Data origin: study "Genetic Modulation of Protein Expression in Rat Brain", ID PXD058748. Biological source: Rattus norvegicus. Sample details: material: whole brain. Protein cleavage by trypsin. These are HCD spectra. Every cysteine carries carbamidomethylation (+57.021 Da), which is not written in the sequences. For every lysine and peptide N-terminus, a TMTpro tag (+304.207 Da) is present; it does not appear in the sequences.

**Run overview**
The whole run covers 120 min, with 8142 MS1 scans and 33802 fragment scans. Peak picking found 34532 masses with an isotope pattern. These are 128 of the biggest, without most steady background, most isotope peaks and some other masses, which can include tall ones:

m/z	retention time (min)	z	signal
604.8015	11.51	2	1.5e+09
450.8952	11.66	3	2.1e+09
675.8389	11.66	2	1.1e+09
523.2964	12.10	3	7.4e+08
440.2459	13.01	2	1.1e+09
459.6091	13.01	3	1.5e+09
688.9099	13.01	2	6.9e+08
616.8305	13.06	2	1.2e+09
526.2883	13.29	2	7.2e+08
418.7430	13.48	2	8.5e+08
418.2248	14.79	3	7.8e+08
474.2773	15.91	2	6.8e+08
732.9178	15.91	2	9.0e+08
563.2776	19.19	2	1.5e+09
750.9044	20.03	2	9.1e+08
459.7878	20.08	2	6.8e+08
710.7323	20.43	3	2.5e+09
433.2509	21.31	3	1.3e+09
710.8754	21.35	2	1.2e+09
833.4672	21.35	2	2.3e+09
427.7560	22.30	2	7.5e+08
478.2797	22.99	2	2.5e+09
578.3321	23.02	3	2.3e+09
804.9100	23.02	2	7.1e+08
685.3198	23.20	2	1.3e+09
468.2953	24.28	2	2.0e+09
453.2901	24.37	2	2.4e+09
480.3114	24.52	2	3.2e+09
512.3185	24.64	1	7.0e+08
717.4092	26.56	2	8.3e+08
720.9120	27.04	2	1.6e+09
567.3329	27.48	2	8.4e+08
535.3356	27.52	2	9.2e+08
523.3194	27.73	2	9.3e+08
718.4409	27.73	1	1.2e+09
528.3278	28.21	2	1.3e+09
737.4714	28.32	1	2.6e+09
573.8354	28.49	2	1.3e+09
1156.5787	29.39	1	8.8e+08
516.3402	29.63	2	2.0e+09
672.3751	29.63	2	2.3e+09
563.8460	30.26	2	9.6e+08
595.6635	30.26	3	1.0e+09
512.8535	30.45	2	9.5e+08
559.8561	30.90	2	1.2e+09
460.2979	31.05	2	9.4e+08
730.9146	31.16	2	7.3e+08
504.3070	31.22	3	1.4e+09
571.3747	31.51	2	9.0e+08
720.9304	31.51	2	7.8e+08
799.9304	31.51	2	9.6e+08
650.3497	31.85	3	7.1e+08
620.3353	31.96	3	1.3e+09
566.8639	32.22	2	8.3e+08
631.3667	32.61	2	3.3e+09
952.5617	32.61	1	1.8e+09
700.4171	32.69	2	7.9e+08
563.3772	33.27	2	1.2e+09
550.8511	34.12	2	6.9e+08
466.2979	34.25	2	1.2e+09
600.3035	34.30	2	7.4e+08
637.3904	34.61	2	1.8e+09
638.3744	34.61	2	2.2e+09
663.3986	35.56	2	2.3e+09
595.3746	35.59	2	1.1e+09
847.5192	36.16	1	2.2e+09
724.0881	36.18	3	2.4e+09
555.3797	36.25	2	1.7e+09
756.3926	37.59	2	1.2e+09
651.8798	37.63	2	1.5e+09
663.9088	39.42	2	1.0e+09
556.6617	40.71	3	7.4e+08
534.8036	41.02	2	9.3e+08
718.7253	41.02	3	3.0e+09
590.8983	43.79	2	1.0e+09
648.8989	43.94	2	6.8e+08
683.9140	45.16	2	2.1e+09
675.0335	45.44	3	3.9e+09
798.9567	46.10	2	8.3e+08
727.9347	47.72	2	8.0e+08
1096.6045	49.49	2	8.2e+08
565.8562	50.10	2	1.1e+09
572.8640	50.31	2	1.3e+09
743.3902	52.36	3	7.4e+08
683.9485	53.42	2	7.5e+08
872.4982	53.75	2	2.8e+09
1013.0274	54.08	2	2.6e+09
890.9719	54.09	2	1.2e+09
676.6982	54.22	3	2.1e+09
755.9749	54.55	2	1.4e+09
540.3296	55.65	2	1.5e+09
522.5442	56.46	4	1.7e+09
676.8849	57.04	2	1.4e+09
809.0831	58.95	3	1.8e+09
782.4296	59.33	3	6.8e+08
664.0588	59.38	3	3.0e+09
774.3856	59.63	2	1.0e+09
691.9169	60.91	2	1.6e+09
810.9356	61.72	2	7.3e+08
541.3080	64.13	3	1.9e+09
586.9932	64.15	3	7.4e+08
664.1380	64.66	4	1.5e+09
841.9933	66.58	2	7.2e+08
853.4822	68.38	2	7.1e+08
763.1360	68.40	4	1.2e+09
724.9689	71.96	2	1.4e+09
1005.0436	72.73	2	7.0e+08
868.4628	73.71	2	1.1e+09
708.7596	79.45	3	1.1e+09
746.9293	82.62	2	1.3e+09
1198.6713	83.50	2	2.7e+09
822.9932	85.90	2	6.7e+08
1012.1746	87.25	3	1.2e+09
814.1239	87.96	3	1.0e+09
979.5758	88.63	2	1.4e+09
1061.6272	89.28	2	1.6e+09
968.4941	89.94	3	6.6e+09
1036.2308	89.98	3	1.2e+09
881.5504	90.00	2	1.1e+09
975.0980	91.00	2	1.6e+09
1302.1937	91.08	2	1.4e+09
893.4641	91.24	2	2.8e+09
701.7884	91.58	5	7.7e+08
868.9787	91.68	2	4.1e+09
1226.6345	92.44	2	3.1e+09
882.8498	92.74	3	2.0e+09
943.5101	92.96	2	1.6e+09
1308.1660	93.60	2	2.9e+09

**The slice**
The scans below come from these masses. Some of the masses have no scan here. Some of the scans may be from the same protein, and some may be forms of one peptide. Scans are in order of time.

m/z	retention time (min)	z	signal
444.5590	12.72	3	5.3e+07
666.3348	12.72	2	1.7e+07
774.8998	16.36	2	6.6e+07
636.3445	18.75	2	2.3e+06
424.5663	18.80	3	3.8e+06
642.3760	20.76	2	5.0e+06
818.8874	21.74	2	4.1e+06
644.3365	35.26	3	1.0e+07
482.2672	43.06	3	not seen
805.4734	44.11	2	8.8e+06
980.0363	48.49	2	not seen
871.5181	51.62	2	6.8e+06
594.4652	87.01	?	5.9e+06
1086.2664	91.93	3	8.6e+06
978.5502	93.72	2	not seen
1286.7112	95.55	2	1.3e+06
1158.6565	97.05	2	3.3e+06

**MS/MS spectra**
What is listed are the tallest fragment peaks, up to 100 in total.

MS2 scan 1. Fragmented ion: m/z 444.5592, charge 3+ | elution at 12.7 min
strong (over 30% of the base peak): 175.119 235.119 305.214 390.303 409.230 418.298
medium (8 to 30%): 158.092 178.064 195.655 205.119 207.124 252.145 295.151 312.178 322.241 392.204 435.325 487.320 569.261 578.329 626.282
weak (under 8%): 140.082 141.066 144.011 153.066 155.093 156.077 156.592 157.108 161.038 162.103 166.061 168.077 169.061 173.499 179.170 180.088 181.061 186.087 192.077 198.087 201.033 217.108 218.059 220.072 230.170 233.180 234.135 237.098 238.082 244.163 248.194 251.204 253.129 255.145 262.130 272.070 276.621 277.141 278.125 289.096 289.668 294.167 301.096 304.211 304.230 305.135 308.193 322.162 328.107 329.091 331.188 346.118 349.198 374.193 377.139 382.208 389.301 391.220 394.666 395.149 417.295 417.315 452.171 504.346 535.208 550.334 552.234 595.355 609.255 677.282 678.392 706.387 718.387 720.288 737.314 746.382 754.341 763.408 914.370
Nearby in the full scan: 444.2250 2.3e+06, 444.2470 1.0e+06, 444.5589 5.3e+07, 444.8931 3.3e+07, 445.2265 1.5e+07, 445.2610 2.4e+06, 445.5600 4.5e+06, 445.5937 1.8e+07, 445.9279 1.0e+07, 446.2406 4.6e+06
Possible identities:
1. ICQGCPHR (very high)
From: ubiquitinyl hydrolase 1 (Usp9x, A0A0G2K2C7)
Fragment matches: {"175.119": "y1", "312.178": "y2", "156.592": "y2^2+", "409.230": "y3", "205.119": "y3^2+", "569.261": "y4", "626.282": "y5", "754.341": "y6", "914.370": "y7", "418.298": "b1", "578.329": "b2", "706.387": "b3", "763.408": "b4", "157.108": "y1-18", "158.092": "y1-17", "294.167": "y2-18", "295.151": "y2-17", "391.220": "y3-18", "392.204": "y3-17", "552.234": "y4-17", "276.621": "y4-17^2+", "609.255": "y5-17", "737.314": "y6-17", "746.382": "b4-17", "390.303": "a1", "550.334": "a2", "678.392": "a3", "186.087": "QG internal", "207.124": "PH-28 internal", "218.059": "GC internal", "235.119": "PH internal", "289.096": "CQ internal", "346.118": "CQG internal", "395.149": "CPH internal", "452.171": "GCPH internal", "305.214": "tag ion"}

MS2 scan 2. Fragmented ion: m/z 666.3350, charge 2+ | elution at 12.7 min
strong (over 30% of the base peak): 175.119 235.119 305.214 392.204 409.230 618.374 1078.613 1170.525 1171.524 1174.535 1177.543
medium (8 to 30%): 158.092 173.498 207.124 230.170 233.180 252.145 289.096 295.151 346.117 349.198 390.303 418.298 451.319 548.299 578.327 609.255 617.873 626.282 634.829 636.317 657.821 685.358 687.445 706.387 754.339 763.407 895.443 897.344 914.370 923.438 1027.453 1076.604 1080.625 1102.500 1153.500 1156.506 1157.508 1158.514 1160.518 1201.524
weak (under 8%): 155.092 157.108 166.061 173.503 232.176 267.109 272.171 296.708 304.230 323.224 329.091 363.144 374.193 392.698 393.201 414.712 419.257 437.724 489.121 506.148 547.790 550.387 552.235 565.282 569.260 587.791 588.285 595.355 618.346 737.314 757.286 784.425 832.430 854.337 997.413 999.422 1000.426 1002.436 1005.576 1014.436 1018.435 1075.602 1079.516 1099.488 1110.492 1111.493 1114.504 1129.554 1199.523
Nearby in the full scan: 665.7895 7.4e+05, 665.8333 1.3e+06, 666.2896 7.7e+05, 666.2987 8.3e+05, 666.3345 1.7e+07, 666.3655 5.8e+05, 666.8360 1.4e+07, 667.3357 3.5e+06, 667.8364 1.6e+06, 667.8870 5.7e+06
Same neutral mass as scan 1, at another charge and at about the same time. Shared peaks include that scan's b3, b4, y1, y3, y4, y5, y6 and y7.
Possible identities:
1. ICQGCPHR (very high)
From: ubiquitinyl hydrolase 1 (Usp9x, A0A0G2K2C7)
Fragment matches: {"175.119": "y1", "409.230": "y3", "569.260": "y4", "626.282": "y5", "754.339": "y6", "914.370": "y7", "418.298": "b1", "578.327": "b2", "706.387": "b3", "763.407": "b4", "923.438": "b5", "157.108": "y1-18", "158.092": "y1-17", "295.151": "y2-17", "392.204": "y3-17", "552.235": "y4-17", "609.255": "y5-17", "737.314": "y6-17", "897.344": "y7-17", "390.303": "a1", "895.443": "a5", "657.821": "prec-17^2+", "346.117": "CQG internal", "506.148": "CQGC internal", "305.214": "tag ion"}

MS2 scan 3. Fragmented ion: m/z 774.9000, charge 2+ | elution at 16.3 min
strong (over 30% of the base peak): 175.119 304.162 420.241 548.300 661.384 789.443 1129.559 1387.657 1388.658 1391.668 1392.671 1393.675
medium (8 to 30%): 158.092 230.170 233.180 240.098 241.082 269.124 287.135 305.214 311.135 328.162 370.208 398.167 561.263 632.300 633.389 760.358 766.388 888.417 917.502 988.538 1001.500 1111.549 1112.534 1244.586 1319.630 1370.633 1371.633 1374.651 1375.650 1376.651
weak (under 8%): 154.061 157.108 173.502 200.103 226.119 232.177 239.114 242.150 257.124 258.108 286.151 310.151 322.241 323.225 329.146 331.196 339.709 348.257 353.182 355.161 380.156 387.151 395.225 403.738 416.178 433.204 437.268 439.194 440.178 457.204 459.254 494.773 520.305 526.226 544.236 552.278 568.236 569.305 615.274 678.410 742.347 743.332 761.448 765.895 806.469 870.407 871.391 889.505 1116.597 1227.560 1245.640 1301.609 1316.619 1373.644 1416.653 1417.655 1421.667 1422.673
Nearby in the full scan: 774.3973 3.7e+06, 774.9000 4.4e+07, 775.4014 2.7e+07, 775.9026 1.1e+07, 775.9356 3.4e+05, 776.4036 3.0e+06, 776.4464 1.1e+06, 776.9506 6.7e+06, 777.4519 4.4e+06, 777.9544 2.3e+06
Possible identities:
1. DQLQQAQEER (very high)
From: GRIP1-associated protein 1 (Gripap1, Q9JHZ4)
Fragment matches: {"175.119": "y1", "304.162": "y2", "433.204": "y3", "561.263": "y4", "632.300": "y5", "760.358": "y6", "888.417": "y7", "1001.500": "y8", "1129.559": "y9", "420.241": "b1", "548.300": "b2", "661.384": "b3", "789.443": "b4", "917.502": "b5", "988.538": "b6", "1116.597": "b7", "1245.640": "b8", "157.108": "y1-18", "158.092": "y1-17", "286.151": "y2-18", "287.135": "y2-17", "416.178": "y3-17", "544.236": "y4-17", "615.274": "y5-17", "742.347": "y6-18", "743.332": "y6-17", "870.407": "y7-18", "871.391": "y7-17", "1111.549": "y9-18", "1112.534": "y9-17", "520.305": "a2", "633.389": "a3", "761.448": "a4", "889.505": "a5", "765.895": "prec-18^2+", "766.388": "prec-17^2+", "200.103": "QA internal", "240.098": "QE-18 internal", "242.150": "QL internal", "257.124": "QQ internal", "258.108": "QE internal", "311.135": "AQE-18 internal", "328.162": "QQA internal", "329.146": "AQE internal", "370.208": "QLQ internal", "387.151": "QEE internal", "457.204": "QAQE internal", "305.214": "tag ion"}

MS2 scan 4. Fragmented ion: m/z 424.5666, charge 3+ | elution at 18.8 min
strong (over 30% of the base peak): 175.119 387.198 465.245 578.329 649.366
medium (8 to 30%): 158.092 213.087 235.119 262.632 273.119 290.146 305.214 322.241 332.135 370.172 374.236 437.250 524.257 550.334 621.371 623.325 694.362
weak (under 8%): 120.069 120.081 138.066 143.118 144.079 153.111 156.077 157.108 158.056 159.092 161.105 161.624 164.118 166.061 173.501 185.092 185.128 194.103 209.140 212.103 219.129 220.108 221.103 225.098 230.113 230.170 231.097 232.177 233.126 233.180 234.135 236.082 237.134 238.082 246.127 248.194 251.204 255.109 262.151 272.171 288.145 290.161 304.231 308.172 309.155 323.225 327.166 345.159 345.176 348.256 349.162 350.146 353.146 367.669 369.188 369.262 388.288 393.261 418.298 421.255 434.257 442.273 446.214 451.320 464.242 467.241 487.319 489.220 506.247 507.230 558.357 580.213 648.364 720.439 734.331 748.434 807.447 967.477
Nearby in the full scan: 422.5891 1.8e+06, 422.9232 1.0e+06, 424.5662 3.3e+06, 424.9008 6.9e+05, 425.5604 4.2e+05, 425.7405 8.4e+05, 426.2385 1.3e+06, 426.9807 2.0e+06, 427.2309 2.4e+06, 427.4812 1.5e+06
Possible identities:
1. CLAVHPDR (very high)
From: Echinoderm microtubule-associated protein-like 1 (Eml1, Q4V8C3)
Fragment matches: {"175.119": "y1", "290.146": "y2", "387.198": "y3", "194.103": "y3^2+", "524.257": "y4", "262.632": "y4^2+", "623.325": "y5", "694.362": "y6", "807.447": "y7", "465.245": "b1", "578.329": "b2", "649.366": "b3", "748.434": "b4", "157.108": "y1-18", "158.092": "y1-17", "273.119": "y2-17", "369.188": "y3-18", "370.172": "y3-17", "506.247": "y4-18", "507.230": "y4-17", "437.250": "a1", "550.334": "a2", "621.371": "a3", "720.439": "a4", "185.092": "PD-28 internal", "185.128": "LA internal", "209.140": "VH-28 internal", "213.087": "PD internal", "235.119": "HP internal", "237.134": "VH internal", "308.172": "AVH internal", "350.146": "HPD internal", "421.255": "LAVH internal", "305.214": "tag ion"}

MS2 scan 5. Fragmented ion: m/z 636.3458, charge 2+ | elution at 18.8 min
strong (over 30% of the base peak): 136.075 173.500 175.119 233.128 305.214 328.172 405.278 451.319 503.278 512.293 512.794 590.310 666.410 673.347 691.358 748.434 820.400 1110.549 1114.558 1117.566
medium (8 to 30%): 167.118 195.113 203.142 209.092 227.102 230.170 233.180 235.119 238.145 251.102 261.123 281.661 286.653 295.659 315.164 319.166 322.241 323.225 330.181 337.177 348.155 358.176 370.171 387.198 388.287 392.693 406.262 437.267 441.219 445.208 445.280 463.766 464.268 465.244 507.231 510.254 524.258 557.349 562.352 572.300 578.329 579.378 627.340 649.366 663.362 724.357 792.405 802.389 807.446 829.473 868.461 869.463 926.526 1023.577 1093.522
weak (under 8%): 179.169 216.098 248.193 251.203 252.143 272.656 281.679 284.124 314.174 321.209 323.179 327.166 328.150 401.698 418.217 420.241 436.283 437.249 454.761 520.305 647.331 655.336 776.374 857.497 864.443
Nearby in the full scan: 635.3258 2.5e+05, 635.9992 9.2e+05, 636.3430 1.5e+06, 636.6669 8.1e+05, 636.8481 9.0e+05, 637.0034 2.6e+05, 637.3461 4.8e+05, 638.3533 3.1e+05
The same neutral mass as scan 4, at another charge and at about the same time. Recurring here: scan 4's b1, b2, b3, b4, y1, y3, y4 and y7.
Possible identities:
1. CLAVHPDR (high)
From: Echinoderm microtubule-associated protein-like 1 (Eml1, Q4V8C3)
Fragment matches: {"175.119": "y1", "387.198": "y3", "524.258": "y4", "807.446": "y7", "465.244": "b1", "578.329": "b2", "649.366": "b3", "748.434": "b4", "370.171": "y3-17", "507.231": "y4-17", "437.249": "a1", "627.340": "prec-18^2+", "305.214": "tag ion"}

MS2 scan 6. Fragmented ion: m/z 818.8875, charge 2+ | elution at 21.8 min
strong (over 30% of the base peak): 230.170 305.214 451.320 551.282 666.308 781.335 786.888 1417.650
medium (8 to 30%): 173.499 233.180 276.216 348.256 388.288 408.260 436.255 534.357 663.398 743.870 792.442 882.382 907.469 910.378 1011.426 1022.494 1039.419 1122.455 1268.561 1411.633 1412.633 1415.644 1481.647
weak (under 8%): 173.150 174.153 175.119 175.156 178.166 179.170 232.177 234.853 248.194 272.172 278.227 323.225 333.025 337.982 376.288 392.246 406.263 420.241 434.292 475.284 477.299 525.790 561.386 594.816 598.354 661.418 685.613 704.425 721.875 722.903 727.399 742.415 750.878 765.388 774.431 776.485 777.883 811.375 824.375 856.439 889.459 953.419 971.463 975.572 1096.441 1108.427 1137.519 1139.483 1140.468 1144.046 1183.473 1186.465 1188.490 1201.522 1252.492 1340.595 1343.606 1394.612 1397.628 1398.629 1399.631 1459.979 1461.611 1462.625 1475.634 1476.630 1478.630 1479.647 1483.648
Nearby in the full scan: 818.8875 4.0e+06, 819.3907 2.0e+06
Possible identities:
1. MDDDEEM(+15.99)K (very high)
From: ubiquitinyl hydrolase 1 (Usp9x, A0A0G2K2C7)
Fragment matches: {"451.320": "y1", "598.354": "y2", "727.399": "y3", "856.439": "y4", "971.463": "y5", "1201.522": "y7", "436.255": "b1", "551.282": "b2", "666.308": "b3", "781.335": "b4", "910.378": "b5", "1039.419": "b6", "1186.465": "b7", "434.292": "y1-17", "534.357": "y2-64", "663.398": "y3-64", "792.442": "y4-64", "907.469": "y5-64", "1022.494": "y6-64", "1137.519": "y7-64", "1122.455": "b7-64", "408.260": "a1", "882.382": "a5", "1011.426": "a6", "786.888": "prec-64^2+", "305.214": "tag ion"}

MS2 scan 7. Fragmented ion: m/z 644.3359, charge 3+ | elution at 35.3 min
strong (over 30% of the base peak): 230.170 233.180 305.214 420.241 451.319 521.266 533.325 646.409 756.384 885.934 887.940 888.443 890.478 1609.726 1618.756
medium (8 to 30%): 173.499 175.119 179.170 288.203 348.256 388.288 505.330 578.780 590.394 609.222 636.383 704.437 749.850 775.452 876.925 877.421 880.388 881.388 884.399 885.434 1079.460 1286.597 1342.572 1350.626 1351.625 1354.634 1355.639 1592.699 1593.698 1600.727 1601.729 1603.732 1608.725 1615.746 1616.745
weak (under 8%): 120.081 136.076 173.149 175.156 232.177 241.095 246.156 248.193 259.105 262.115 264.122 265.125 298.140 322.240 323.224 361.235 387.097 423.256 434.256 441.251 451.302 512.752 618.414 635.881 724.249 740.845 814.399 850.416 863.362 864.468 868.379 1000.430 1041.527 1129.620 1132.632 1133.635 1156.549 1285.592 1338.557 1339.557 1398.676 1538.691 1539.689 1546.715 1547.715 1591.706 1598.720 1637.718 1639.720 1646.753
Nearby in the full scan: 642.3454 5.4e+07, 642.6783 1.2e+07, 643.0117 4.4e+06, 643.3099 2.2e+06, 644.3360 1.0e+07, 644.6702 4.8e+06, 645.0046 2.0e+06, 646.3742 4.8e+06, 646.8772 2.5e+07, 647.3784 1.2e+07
Possible identities:
1. DLLEDCCNRK (very high)
From: Afamin (Afm, P36953)
Fragment matches: {"451.319": "y1", "361.235": "y3^2+", "441.251": "y4^2+", "1041.527": "y5", "521.266": "y5^2+", "1156.549": "y6", "578.780": "y6^2+", "1285.592": "y7", "1398.676": "y8", "756.384": "y9^2+", "420.241": "b1", "533.325": "b2", "646.409": "b3", "775.452": "b4", "890.478": "b5", "740.845": "b9^2+", "590.394": "y2-17", "704.437": "y3-17", "864.468": "y4-17", "512.752": "y5-17^2+", "505.330": "a2", "618.414": "a3", "305.214": "tag ion", "1286.597": "y7 iso1"}

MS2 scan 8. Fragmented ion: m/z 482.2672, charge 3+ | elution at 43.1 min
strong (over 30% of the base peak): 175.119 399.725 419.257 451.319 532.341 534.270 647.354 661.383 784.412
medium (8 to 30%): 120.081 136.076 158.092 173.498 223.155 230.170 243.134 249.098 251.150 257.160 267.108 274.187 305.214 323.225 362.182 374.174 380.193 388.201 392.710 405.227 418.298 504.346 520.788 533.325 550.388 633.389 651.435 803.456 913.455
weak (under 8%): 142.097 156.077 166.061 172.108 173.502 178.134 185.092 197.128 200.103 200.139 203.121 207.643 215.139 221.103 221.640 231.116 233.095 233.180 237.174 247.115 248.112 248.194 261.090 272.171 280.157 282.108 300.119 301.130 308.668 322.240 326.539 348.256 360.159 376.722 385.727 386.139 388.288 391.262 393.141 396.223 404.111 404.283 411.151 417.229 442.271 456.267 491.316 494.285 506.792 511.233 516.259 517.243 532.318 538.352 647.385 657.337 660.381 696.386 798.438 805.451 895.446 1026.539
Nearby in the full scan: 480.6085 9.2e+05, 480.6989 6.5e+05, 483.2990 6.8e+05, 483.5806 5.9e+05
Possible identities:
1. NLEHLEMVR (very high)
From: F-box protein 38 (Fbxo38, D3ZIK8)
Fragment matches: {"175.119": "y1", "274.187": "y2", "405.227": "y3", "534.270": "y4", "647.354": "y5", "784.412": "y6", "392.710": "y6^2+", "913.455": "y7", "1026.539": "y8", "419.257": "b1", "532.341": "b2", "661.383": "b3", "798.438": "b4", "399.725": "b4^2+", "456.267": "b5^2+", "520.788": "b6^2+", "158.092": "y1-17", "257.160": "y2-17", "388.201": "y3-17", "516.259": "y4-18", "517.243": "y4-17", "895.446": "y7-18", "391.262": "a1", "504.346": "a2", "633.389": "a3", "203.121": "MV-28 internal", "215.139": "LE-28 internal", "223.155": "HL-28 internal", "231.116": "MV internal", "233.095": "EM-28 internal", "243.134": "LE internal", "249.098": "EH-18 internal", "251.150": "HL internal", "261.090": "EM internal", "267.108": "EH internal", "360.159": "EMV internal", "362.182": "LEH-18 internal", "374.174": "LEM internal", "380.193": "LEH internal", "511.233": "HLEM internal", "305.214": "tag ion"}

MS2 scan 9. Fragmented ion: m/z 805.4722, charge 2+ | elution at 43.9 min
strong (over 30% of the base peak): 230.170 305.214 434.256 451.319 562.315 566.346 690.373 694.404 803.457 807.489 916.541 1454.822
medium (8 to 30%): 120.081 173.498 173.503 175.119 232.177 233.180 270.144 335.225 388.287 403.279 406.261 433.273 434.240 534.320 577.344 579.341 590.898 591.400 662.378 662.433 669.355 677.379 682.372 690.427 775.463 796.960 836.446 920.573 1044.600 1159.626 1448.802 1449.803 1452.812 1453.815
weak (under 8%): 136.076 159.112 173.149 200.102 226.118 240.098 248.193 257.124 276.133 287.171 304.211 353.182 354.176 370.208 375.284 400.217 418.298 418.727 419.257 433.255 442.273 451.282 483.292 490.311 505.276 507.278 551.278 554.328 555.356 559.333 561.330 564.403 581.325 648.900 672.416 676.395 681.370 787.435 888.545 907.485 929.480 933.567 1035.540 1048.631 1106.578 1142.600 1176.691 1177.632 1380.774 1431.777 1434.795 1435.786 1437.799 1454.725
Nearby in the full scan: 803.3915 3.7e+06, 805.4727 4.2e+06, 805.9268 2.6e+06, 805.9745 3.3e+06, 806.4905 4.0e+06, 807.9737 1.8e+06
Possible identities:
1. EQQLLQDK (very high)
From: PNN interacting serine and arginine rich protein (Pnisr, F1MAQ8)
Fragment matches: {"451.319": "y1", "566.346": "y2", "694.404": "y3", "807.489": "y4", "920.573": "y5", "1048.631": "y6", "1176.691": "y7", "434.256": "b1", "562.315": "b2", "690.373": "b3", "803.457": "b4", "916.541": "b5", "1044.600": "b6", "1159.626": "b7", "676.395": "y3-18", "677.379": "y3-17", "1142.600": "b7-17", "406.261": "a1", "534.320": "a2", "662.378": "a3", "775.463": "a4", "888.545": "a5", "796.960": "prec-17^2+", "257.124": "QQ internal", "370.208": "QQL internal", "483.292": "QQLL internal", "305.214": "tag ion"}

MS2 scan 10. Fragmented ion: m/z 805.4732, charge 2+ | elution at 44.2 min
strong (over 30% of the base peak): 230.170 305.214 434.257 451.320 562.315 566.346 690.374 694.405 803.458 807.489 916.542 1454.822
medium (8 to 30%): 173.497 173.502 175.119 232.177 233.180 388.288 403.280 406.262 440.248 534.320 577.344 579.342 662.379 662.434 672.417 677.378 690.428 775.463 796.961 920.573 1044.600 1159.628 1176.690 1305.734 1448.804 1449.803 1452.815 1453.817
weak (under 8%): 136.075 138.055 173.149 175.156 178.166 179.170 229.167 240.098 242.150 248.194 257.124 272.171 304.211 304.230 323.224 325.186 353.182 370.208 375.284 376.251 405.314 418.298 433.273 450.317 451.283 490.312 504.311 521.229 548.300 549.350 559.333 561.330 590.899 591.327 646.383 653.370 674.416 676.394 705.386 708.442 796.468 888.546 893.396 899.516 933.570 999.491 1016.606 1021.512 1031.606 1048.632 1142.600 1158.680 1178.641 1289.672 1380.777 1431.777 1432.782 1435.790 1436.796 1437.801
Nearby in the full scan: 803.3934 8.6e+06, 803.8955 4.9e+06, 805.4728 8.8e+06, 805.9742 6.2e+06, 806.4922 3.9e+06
Same precursor as scan 9 and at about the same time. Shared peaks include scan 9's b7, y1, y2, y3, y4, y5, y6 and y7.
Possible identities:
1. EQQLLQDK (very high)
From: PNN interacting serine and arginine rich protein (Pnisr, F1MAQ8)
Fragment matches: {"451.320": "y1", "566.346": "y2", "694.405": "y3", "807.489": "y4", "920.573": "y5", "1048.632": "y6", "1176.690": "y7", "434.257": "b1", "562.315": "b2", "690.374": "b3", "803.458": "b4", "916.542": "b5", "1044.600": "b6", "1159.628": "b7", "676.394": "y3-18", "677.378": "y3-17", "1031.606": "y6-17", "1158.680": "y7-18", "899.516": "b5-17", "1142.600": "b7-17", "406.262": "a1", "534.320": "a2", "662.379": "a3", "775.463": "a4", "888.546": "a5", "1016.606": "a6", "796.468": "prec-18^2+", "796.961": "prec-17^2+", "242.150": "QL internal", "257.124": "QQ internal", "370.208": "QQL internal", "305.214": "tag ion"}

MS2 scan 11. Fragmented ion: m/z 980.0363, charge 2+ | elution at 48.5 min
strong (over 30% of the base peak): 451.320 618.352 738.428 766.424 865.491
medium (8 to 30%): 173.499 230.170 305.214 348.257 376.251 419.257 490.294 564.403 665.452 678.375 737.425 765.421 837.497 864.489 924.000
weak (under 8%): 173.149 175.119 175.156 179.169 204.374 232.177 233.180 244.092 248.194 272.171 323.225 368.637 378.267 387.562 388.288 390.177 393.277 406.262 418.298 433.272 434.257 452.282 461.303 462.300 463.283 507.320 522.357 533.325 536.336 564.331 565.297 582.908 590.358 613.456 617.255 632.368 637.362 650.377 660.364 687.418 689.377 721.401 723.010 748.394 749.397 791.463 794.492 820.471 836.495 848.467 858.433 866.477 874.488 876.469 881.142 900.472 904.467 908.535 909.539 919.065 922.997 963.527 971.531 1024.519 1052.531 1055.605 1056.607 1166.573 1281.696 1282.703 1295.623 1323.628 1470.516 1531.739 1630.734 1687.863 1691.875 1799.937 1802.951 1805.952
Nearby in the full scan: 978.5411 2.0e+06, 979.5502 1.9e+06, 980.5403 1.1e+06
Possible identities:
1. TGTNPEFNETLK (high)
From: Synaptotagmin-like protein 5 (Sytl5, Q812E4)
Fragment matches: {"451.320": "y1", "564.403": "y2", "665.452": "y3", "794.492": "y4", "908.535": "y5", "1055.605": "y6", "1281.696": "y8", "406.262": "b1", "463.283": "b2", "564.331": "b3", "678.375": "b4", "904.467": "b6", "660.364": "b4-18", "378.267": "a1", "536.336": "a3", "650.377": "a4", "876.469": "a6", "971.531": "prec-17^2+", "305.214": "tag ion", "909.539": "y5 iso1", "1282.703": "y8 iso1"}

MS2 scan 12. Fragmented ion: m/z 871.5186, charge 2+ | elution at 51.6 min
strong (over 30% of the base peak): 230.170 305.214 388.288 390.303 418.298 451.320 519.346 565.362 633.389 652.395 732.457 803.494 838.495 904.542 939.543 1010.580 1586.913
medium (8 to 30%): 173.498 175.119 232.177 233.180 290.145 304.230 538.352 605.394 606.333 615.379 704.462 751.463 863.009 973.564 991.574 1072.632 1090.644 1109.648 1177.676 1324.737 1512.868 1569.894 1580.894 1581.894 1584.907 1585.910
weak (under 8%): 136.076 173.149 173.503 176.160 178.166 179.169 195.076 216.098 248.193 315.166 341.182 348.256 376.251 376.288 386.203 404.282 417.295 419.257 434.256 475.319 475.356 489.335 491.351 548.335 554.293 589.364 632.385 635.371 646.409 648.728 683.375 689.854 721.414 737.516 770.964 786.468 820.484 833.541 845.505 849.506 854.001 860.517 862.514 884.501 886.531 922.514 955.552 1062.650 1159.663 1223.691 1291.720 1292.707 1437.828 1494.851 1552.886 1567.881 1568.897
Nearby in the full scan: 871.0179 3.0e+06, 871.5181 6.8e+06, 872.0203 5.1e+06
Possible identities:
1. LTNVATSVSNK (very high)
From: Vesicular inhibitory amino acid transporter (Slc32a1, O35458)
Fragment matches: {"451.320": "y1", "565.362": "y2", "652.395": "y3", "751.463": "y4", "838.495": "y5", "939.543": "y6", "1010.580": "y7", "1109.648": "y8", "1223.691": "y9", "1324.737": "y10", "418.298": "b1", "519.346": "b2", "633.389": "b3", "732.457": "b4", "803.494": "b5", "904.542": "b6", "991.574": "b7", "1090.644": "b8", "1177.676": "b9", "1291.720": "b10", "548.335": "y2-17", "635.371": "y3-17", "820.484": "y5-18", "922.514": "y6-17", "615.379": "b3-18", "786.468": "b5-17", "886.531": "b6-18", "973.564": "b7-18", "1072.632": "b8-18", "1159.663": "b9-18", "390.303": "a1", "491.351": "a2", "605.394": "a3", "704.462": "a4", "1062.650": "a8", "862.514": "prec-18^2+", "863.009": "prec-17^2+", "216.098": "TN internal", "315.166": "TNV internal", "386.203": "TNVA internal", "305.214": "tag ion"}

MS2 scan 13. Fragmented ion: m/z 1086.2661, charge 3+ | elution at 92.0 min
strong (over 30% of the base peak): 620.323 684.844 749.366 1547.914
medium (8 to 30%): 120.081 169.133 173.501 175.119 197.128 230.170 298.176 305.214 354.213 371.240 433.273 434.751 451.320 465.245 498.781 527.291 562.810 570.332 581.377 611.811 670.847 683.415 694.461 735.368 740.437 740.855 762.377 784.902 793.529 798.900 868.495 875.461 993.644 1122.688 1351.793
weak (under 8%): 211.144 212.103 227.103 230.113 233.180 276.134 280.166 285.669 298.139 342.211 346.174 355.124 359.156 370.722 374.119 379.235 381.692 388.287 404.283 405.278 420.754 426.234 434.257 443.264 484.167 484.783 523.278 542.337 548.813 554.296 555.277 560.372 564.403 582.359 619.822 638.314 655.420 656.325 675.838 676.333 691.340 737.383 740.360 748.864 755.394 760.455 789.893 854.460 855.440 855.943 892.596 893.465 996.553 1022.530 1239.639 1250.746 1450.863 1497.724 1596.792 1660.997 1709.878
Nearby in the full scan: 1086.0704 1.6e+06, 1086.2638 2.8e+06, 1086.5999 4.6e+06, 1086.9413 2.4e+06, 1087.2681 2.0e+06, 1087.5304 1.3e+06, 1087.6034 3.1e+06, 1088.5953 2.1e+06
Possible identities:
1. QHLGQQGADEEVIPVTQETVVLPIPVR (very high)
From: RIKEN cDNA D430041D05 gene like (G2, A0A8I6GJS5)
Fragment matches: {"175.119": "y1", "371.240": "y3", "581.377": "y5", "694.461": "y6", "793.529": "y7", "892.596": "y8", "993.644": "y9", "1122.688": "y10", "1250.746": "y11", "1351.793": "y12", "1450.863": "y13", "1547.914": "y14", "1660.997": "y15", "433.273": "b1", "570.332": "b2", "285.669": "b2^2+", "683.415": "b3", "342.211": "b3^2+", "740.437": "b4", "370.722": "b4^2+", "868.495": "b5", "434.751": "b5^2+", "996.553": "b6", "498.781": "b6^2+", "527.291": "b7^2+", "562.810": "b8^2+", "1239.639": "b9", "620.323": "b9^2+", "684.844": "b10^2+", "1497.724": "b11", "749.366": "b11^2+", "1596.792": "b12", "798.900": "b12^2+", "1709.878": "b13", "855.440": "b13^2+", "354.213": "y3-17", "426.234": "b5-17^2+", "554.296": "b8-17^2+", "611.811": "b9-17^2+", "675.838": "b10-18^2+", "676.333": "b10-17^2+", "740.360": "b11-18^2+", "740.855": "b11-17^2+", "789.893": "b12-18^2+", "405.278": "a1", "542.337": "a2", "655.420": "a3", "169.133": "PV-28 internal", "197.128": "PV internal", "211.144": "IP internal", "212.103": "TQ-18 internal", "230.113": "TQ internal", "280.166": "PVT-18 internal", "298.176": "PVT internal", "359.156": "TQE internal", "374.119": "DEE internal", "555.277": "PVTQE internal", "656.325": "PVTQET internal", "305.214": "tag ion", "855.943": "b13^2+ iso1"}

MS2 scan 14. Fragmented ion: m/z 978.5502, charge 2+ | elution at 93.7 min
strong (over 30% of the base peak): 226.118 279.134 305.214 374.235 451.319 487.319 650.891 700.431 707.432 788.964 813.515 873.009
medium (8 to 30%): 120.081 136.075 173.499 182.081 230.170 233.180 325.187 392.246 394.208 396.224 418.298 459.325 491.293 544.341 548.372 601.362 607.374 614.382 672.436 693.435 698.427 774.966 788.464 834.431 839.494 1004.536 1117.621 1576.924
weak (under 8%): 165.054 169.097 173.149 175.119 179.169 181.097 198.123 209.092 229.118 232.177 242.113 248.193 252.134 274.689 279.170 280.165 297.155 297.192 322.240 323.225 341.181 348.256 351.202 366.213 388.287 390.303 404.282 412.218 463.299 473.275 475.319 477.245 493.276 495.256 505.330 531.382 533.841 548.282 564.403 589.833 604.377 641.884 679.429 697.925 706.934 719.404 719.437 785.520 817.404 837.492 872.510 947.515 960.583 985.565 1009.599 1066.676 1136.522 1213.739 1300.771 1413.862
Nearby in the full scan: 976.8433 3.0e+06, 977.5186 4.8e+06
Possible identities:
1. WLDDIGLPQYK (high)
From: PPFIA binding protein 1 (Ppfibp1, A0A8I6ATF2)
Fragment matches: {"451.319": "y1", "614.382": "y2", "839.494": "y4", "1009.599": "y6", "491.293": "b1", "604.377": "b2", "719.404": "b3", "834.431": "b4", "947.515": "b5", "1004.536": "b6", "1117.621": "b7", "463.299": "a1", "136.075": "imm. Y", "305.214": "tag ion"}

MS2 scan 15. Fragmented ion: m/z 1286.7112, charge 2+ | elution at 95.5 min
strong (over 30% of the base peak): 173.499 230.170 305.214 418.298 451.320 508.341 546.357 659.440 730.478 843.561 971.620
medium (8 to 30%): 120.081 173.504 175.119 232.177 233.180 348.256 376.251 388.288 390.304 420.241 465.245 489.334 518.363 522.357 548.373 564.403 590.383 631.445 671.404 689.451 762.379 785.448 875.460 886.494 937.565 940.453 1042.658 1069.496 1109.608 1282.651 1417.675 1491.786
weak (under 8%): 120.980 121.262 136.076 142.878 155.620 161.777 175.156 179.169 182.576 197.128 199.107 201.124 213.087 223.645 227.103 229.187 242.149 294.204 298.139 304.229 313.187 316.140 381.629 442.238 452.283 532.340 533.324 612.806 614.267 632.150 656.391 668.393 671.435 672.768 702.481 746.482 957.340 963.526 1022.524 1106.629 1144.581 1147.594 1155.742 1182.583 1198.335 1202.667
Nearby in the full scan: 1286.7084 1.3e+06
Possible identities:
1. LQLALQALGSEEETNYGK (very high)
From: PPFIA binding protein 1 (Ppfibp1, A0A8I6ATF2)
Fragment matches: {"451.320": "y1", "508.341": "y2", "671.404": "y3", "785.448": "y4", "886.494": "y5", "1144.581": "y7", "1417.675": "y10", "418.298": "b1", "546.357": "b2", "659.440": "b3", "730.478": "b4", "843.561": "b5", "971.620": "b6", "1042.658": "b7", "1155.742": "b8", "390.304": "a1", "518.363": "a2", "631.445": "a3", "702.481": "a4", "242.149": "QL internal", "313.187": "QLA internal", "136.076": "imm. Y", "305.214": "tag ion"}

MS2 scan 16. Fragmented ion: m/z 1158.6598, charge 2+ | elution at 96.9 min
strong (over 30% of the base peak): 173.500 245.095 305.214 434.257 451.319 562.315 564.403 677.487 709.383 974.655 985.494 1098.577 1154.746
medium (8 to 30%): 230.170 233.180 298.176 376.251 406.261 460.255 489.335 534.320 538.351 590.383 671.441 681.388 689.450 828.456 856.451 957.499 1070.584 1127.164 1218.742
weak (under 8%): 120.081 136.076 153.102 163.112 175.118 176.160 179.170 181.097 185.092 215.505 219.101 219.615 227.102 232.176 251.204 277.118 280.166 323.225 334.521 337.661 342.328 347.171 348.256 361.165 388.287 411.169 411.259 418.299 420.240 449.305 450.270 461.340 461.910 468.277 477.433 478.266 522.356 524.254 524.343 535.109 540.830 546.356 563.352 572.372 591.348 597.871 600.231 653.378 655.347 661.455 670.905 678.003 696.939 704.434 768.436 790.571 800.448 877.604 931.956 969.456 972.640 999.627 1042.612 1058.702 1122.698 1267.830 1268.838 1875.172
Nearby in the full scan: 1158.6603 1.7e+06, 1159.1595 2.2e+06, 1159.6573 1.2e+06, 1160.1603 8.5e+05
Possible identities:
1. EQFFEIPM(+15.99)PSIILK (very high)
From: Lysophospholipase D GDPD1 (Gdpd1, Q0VGK4)
Fragment matches: {"451.319": "y1", "564.403": "y2", "677.487": "y3", "790.571": "y4", "877.604": "y5", "974.655": "y6", "1218.742": "y8", "434.257": "b1", "562.315": "b2", "709.383": "b3", "856.451": "b4", "985.494": "b5", "1098.577": "b6", "1154.746": "y8-64", "1267.830": "y9-64", "406.261": "a1", "534.320": "a2", "681.388": "a3", "828.456": "a4", "957.499": "a5", "1070.584": "a6", "185.092": "PS internal", "245.095": "PM(+15.99) internal", "277.118": "FE internal", "280.166": "PSI-18 internal", "298.176": "PSI internal", "411.259": "PSII internal", "524.343": "PSIIL internal", "655.347": "PM(+15.99)PSII internal", "120.081": "imm. F", "305.214": "tag ion", "1268.838": "y9-64 iso1"}

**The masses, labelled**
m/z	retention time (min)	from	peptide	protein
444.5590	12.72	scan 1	ICQGCPHR	Usp9x
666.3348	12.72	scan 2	ICQGCPHR	Usp9x
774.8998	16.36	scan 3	DQLQQAQEER	Gripap1
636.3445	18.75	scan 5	CLAVHPDR	Eml1
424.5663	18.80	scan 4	CLAVHPDR	Eml1
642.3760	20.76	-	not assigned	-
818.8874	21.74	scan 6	MDDDEEM(+15.99)K	Usp9x
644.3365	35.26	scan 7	DLLEDCCNRK	Afm
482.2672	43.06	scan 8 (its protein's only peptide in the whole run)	NLEHLEMVR	Fbxo38 (rests on one peptide)
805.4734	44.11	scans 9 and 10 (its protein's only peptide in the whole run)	EQQLLQDK	Pnisr (rests on one peptide)
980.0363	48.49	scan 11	TGTNPEFNETLK	Sytl5
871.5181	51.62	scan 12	LTNVATSVSNK	Slc32a1
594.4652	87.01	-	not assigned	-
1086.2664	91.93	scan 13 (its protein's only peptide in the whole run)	QHLGQQGADEEVIPVTQETVVLPIPVR	RIKEN cDNA D430041D05 gene like (A0A8I6GJS5) (rests on one peptide)
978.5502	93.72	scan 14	WLDDIGLPQYK	Ppfibp1
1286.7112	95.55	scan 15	LQLALQALGSEEETNYGK	Ppfibp1
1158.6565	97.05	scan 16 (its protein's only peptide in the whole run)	EQFFEIPM(+15.99)PSIILK	Gdpd1 (rests on one peptide)

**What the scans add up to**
- Scans 1, 2 and 6: 2 peptides of ubiquitinyl hydrolase 1 (Usp9x, A0A0G2K2C7). These scans cover residues 1728-1735 and 1915-1922 of its 2559 residues.
- Scans 14 and 15: 2 peptides of PPFIA binding protein 1 (Ppfibp1, A0A8I6ATF2). These scans cover residues 713-730 and 739-749 of its 1022 residues.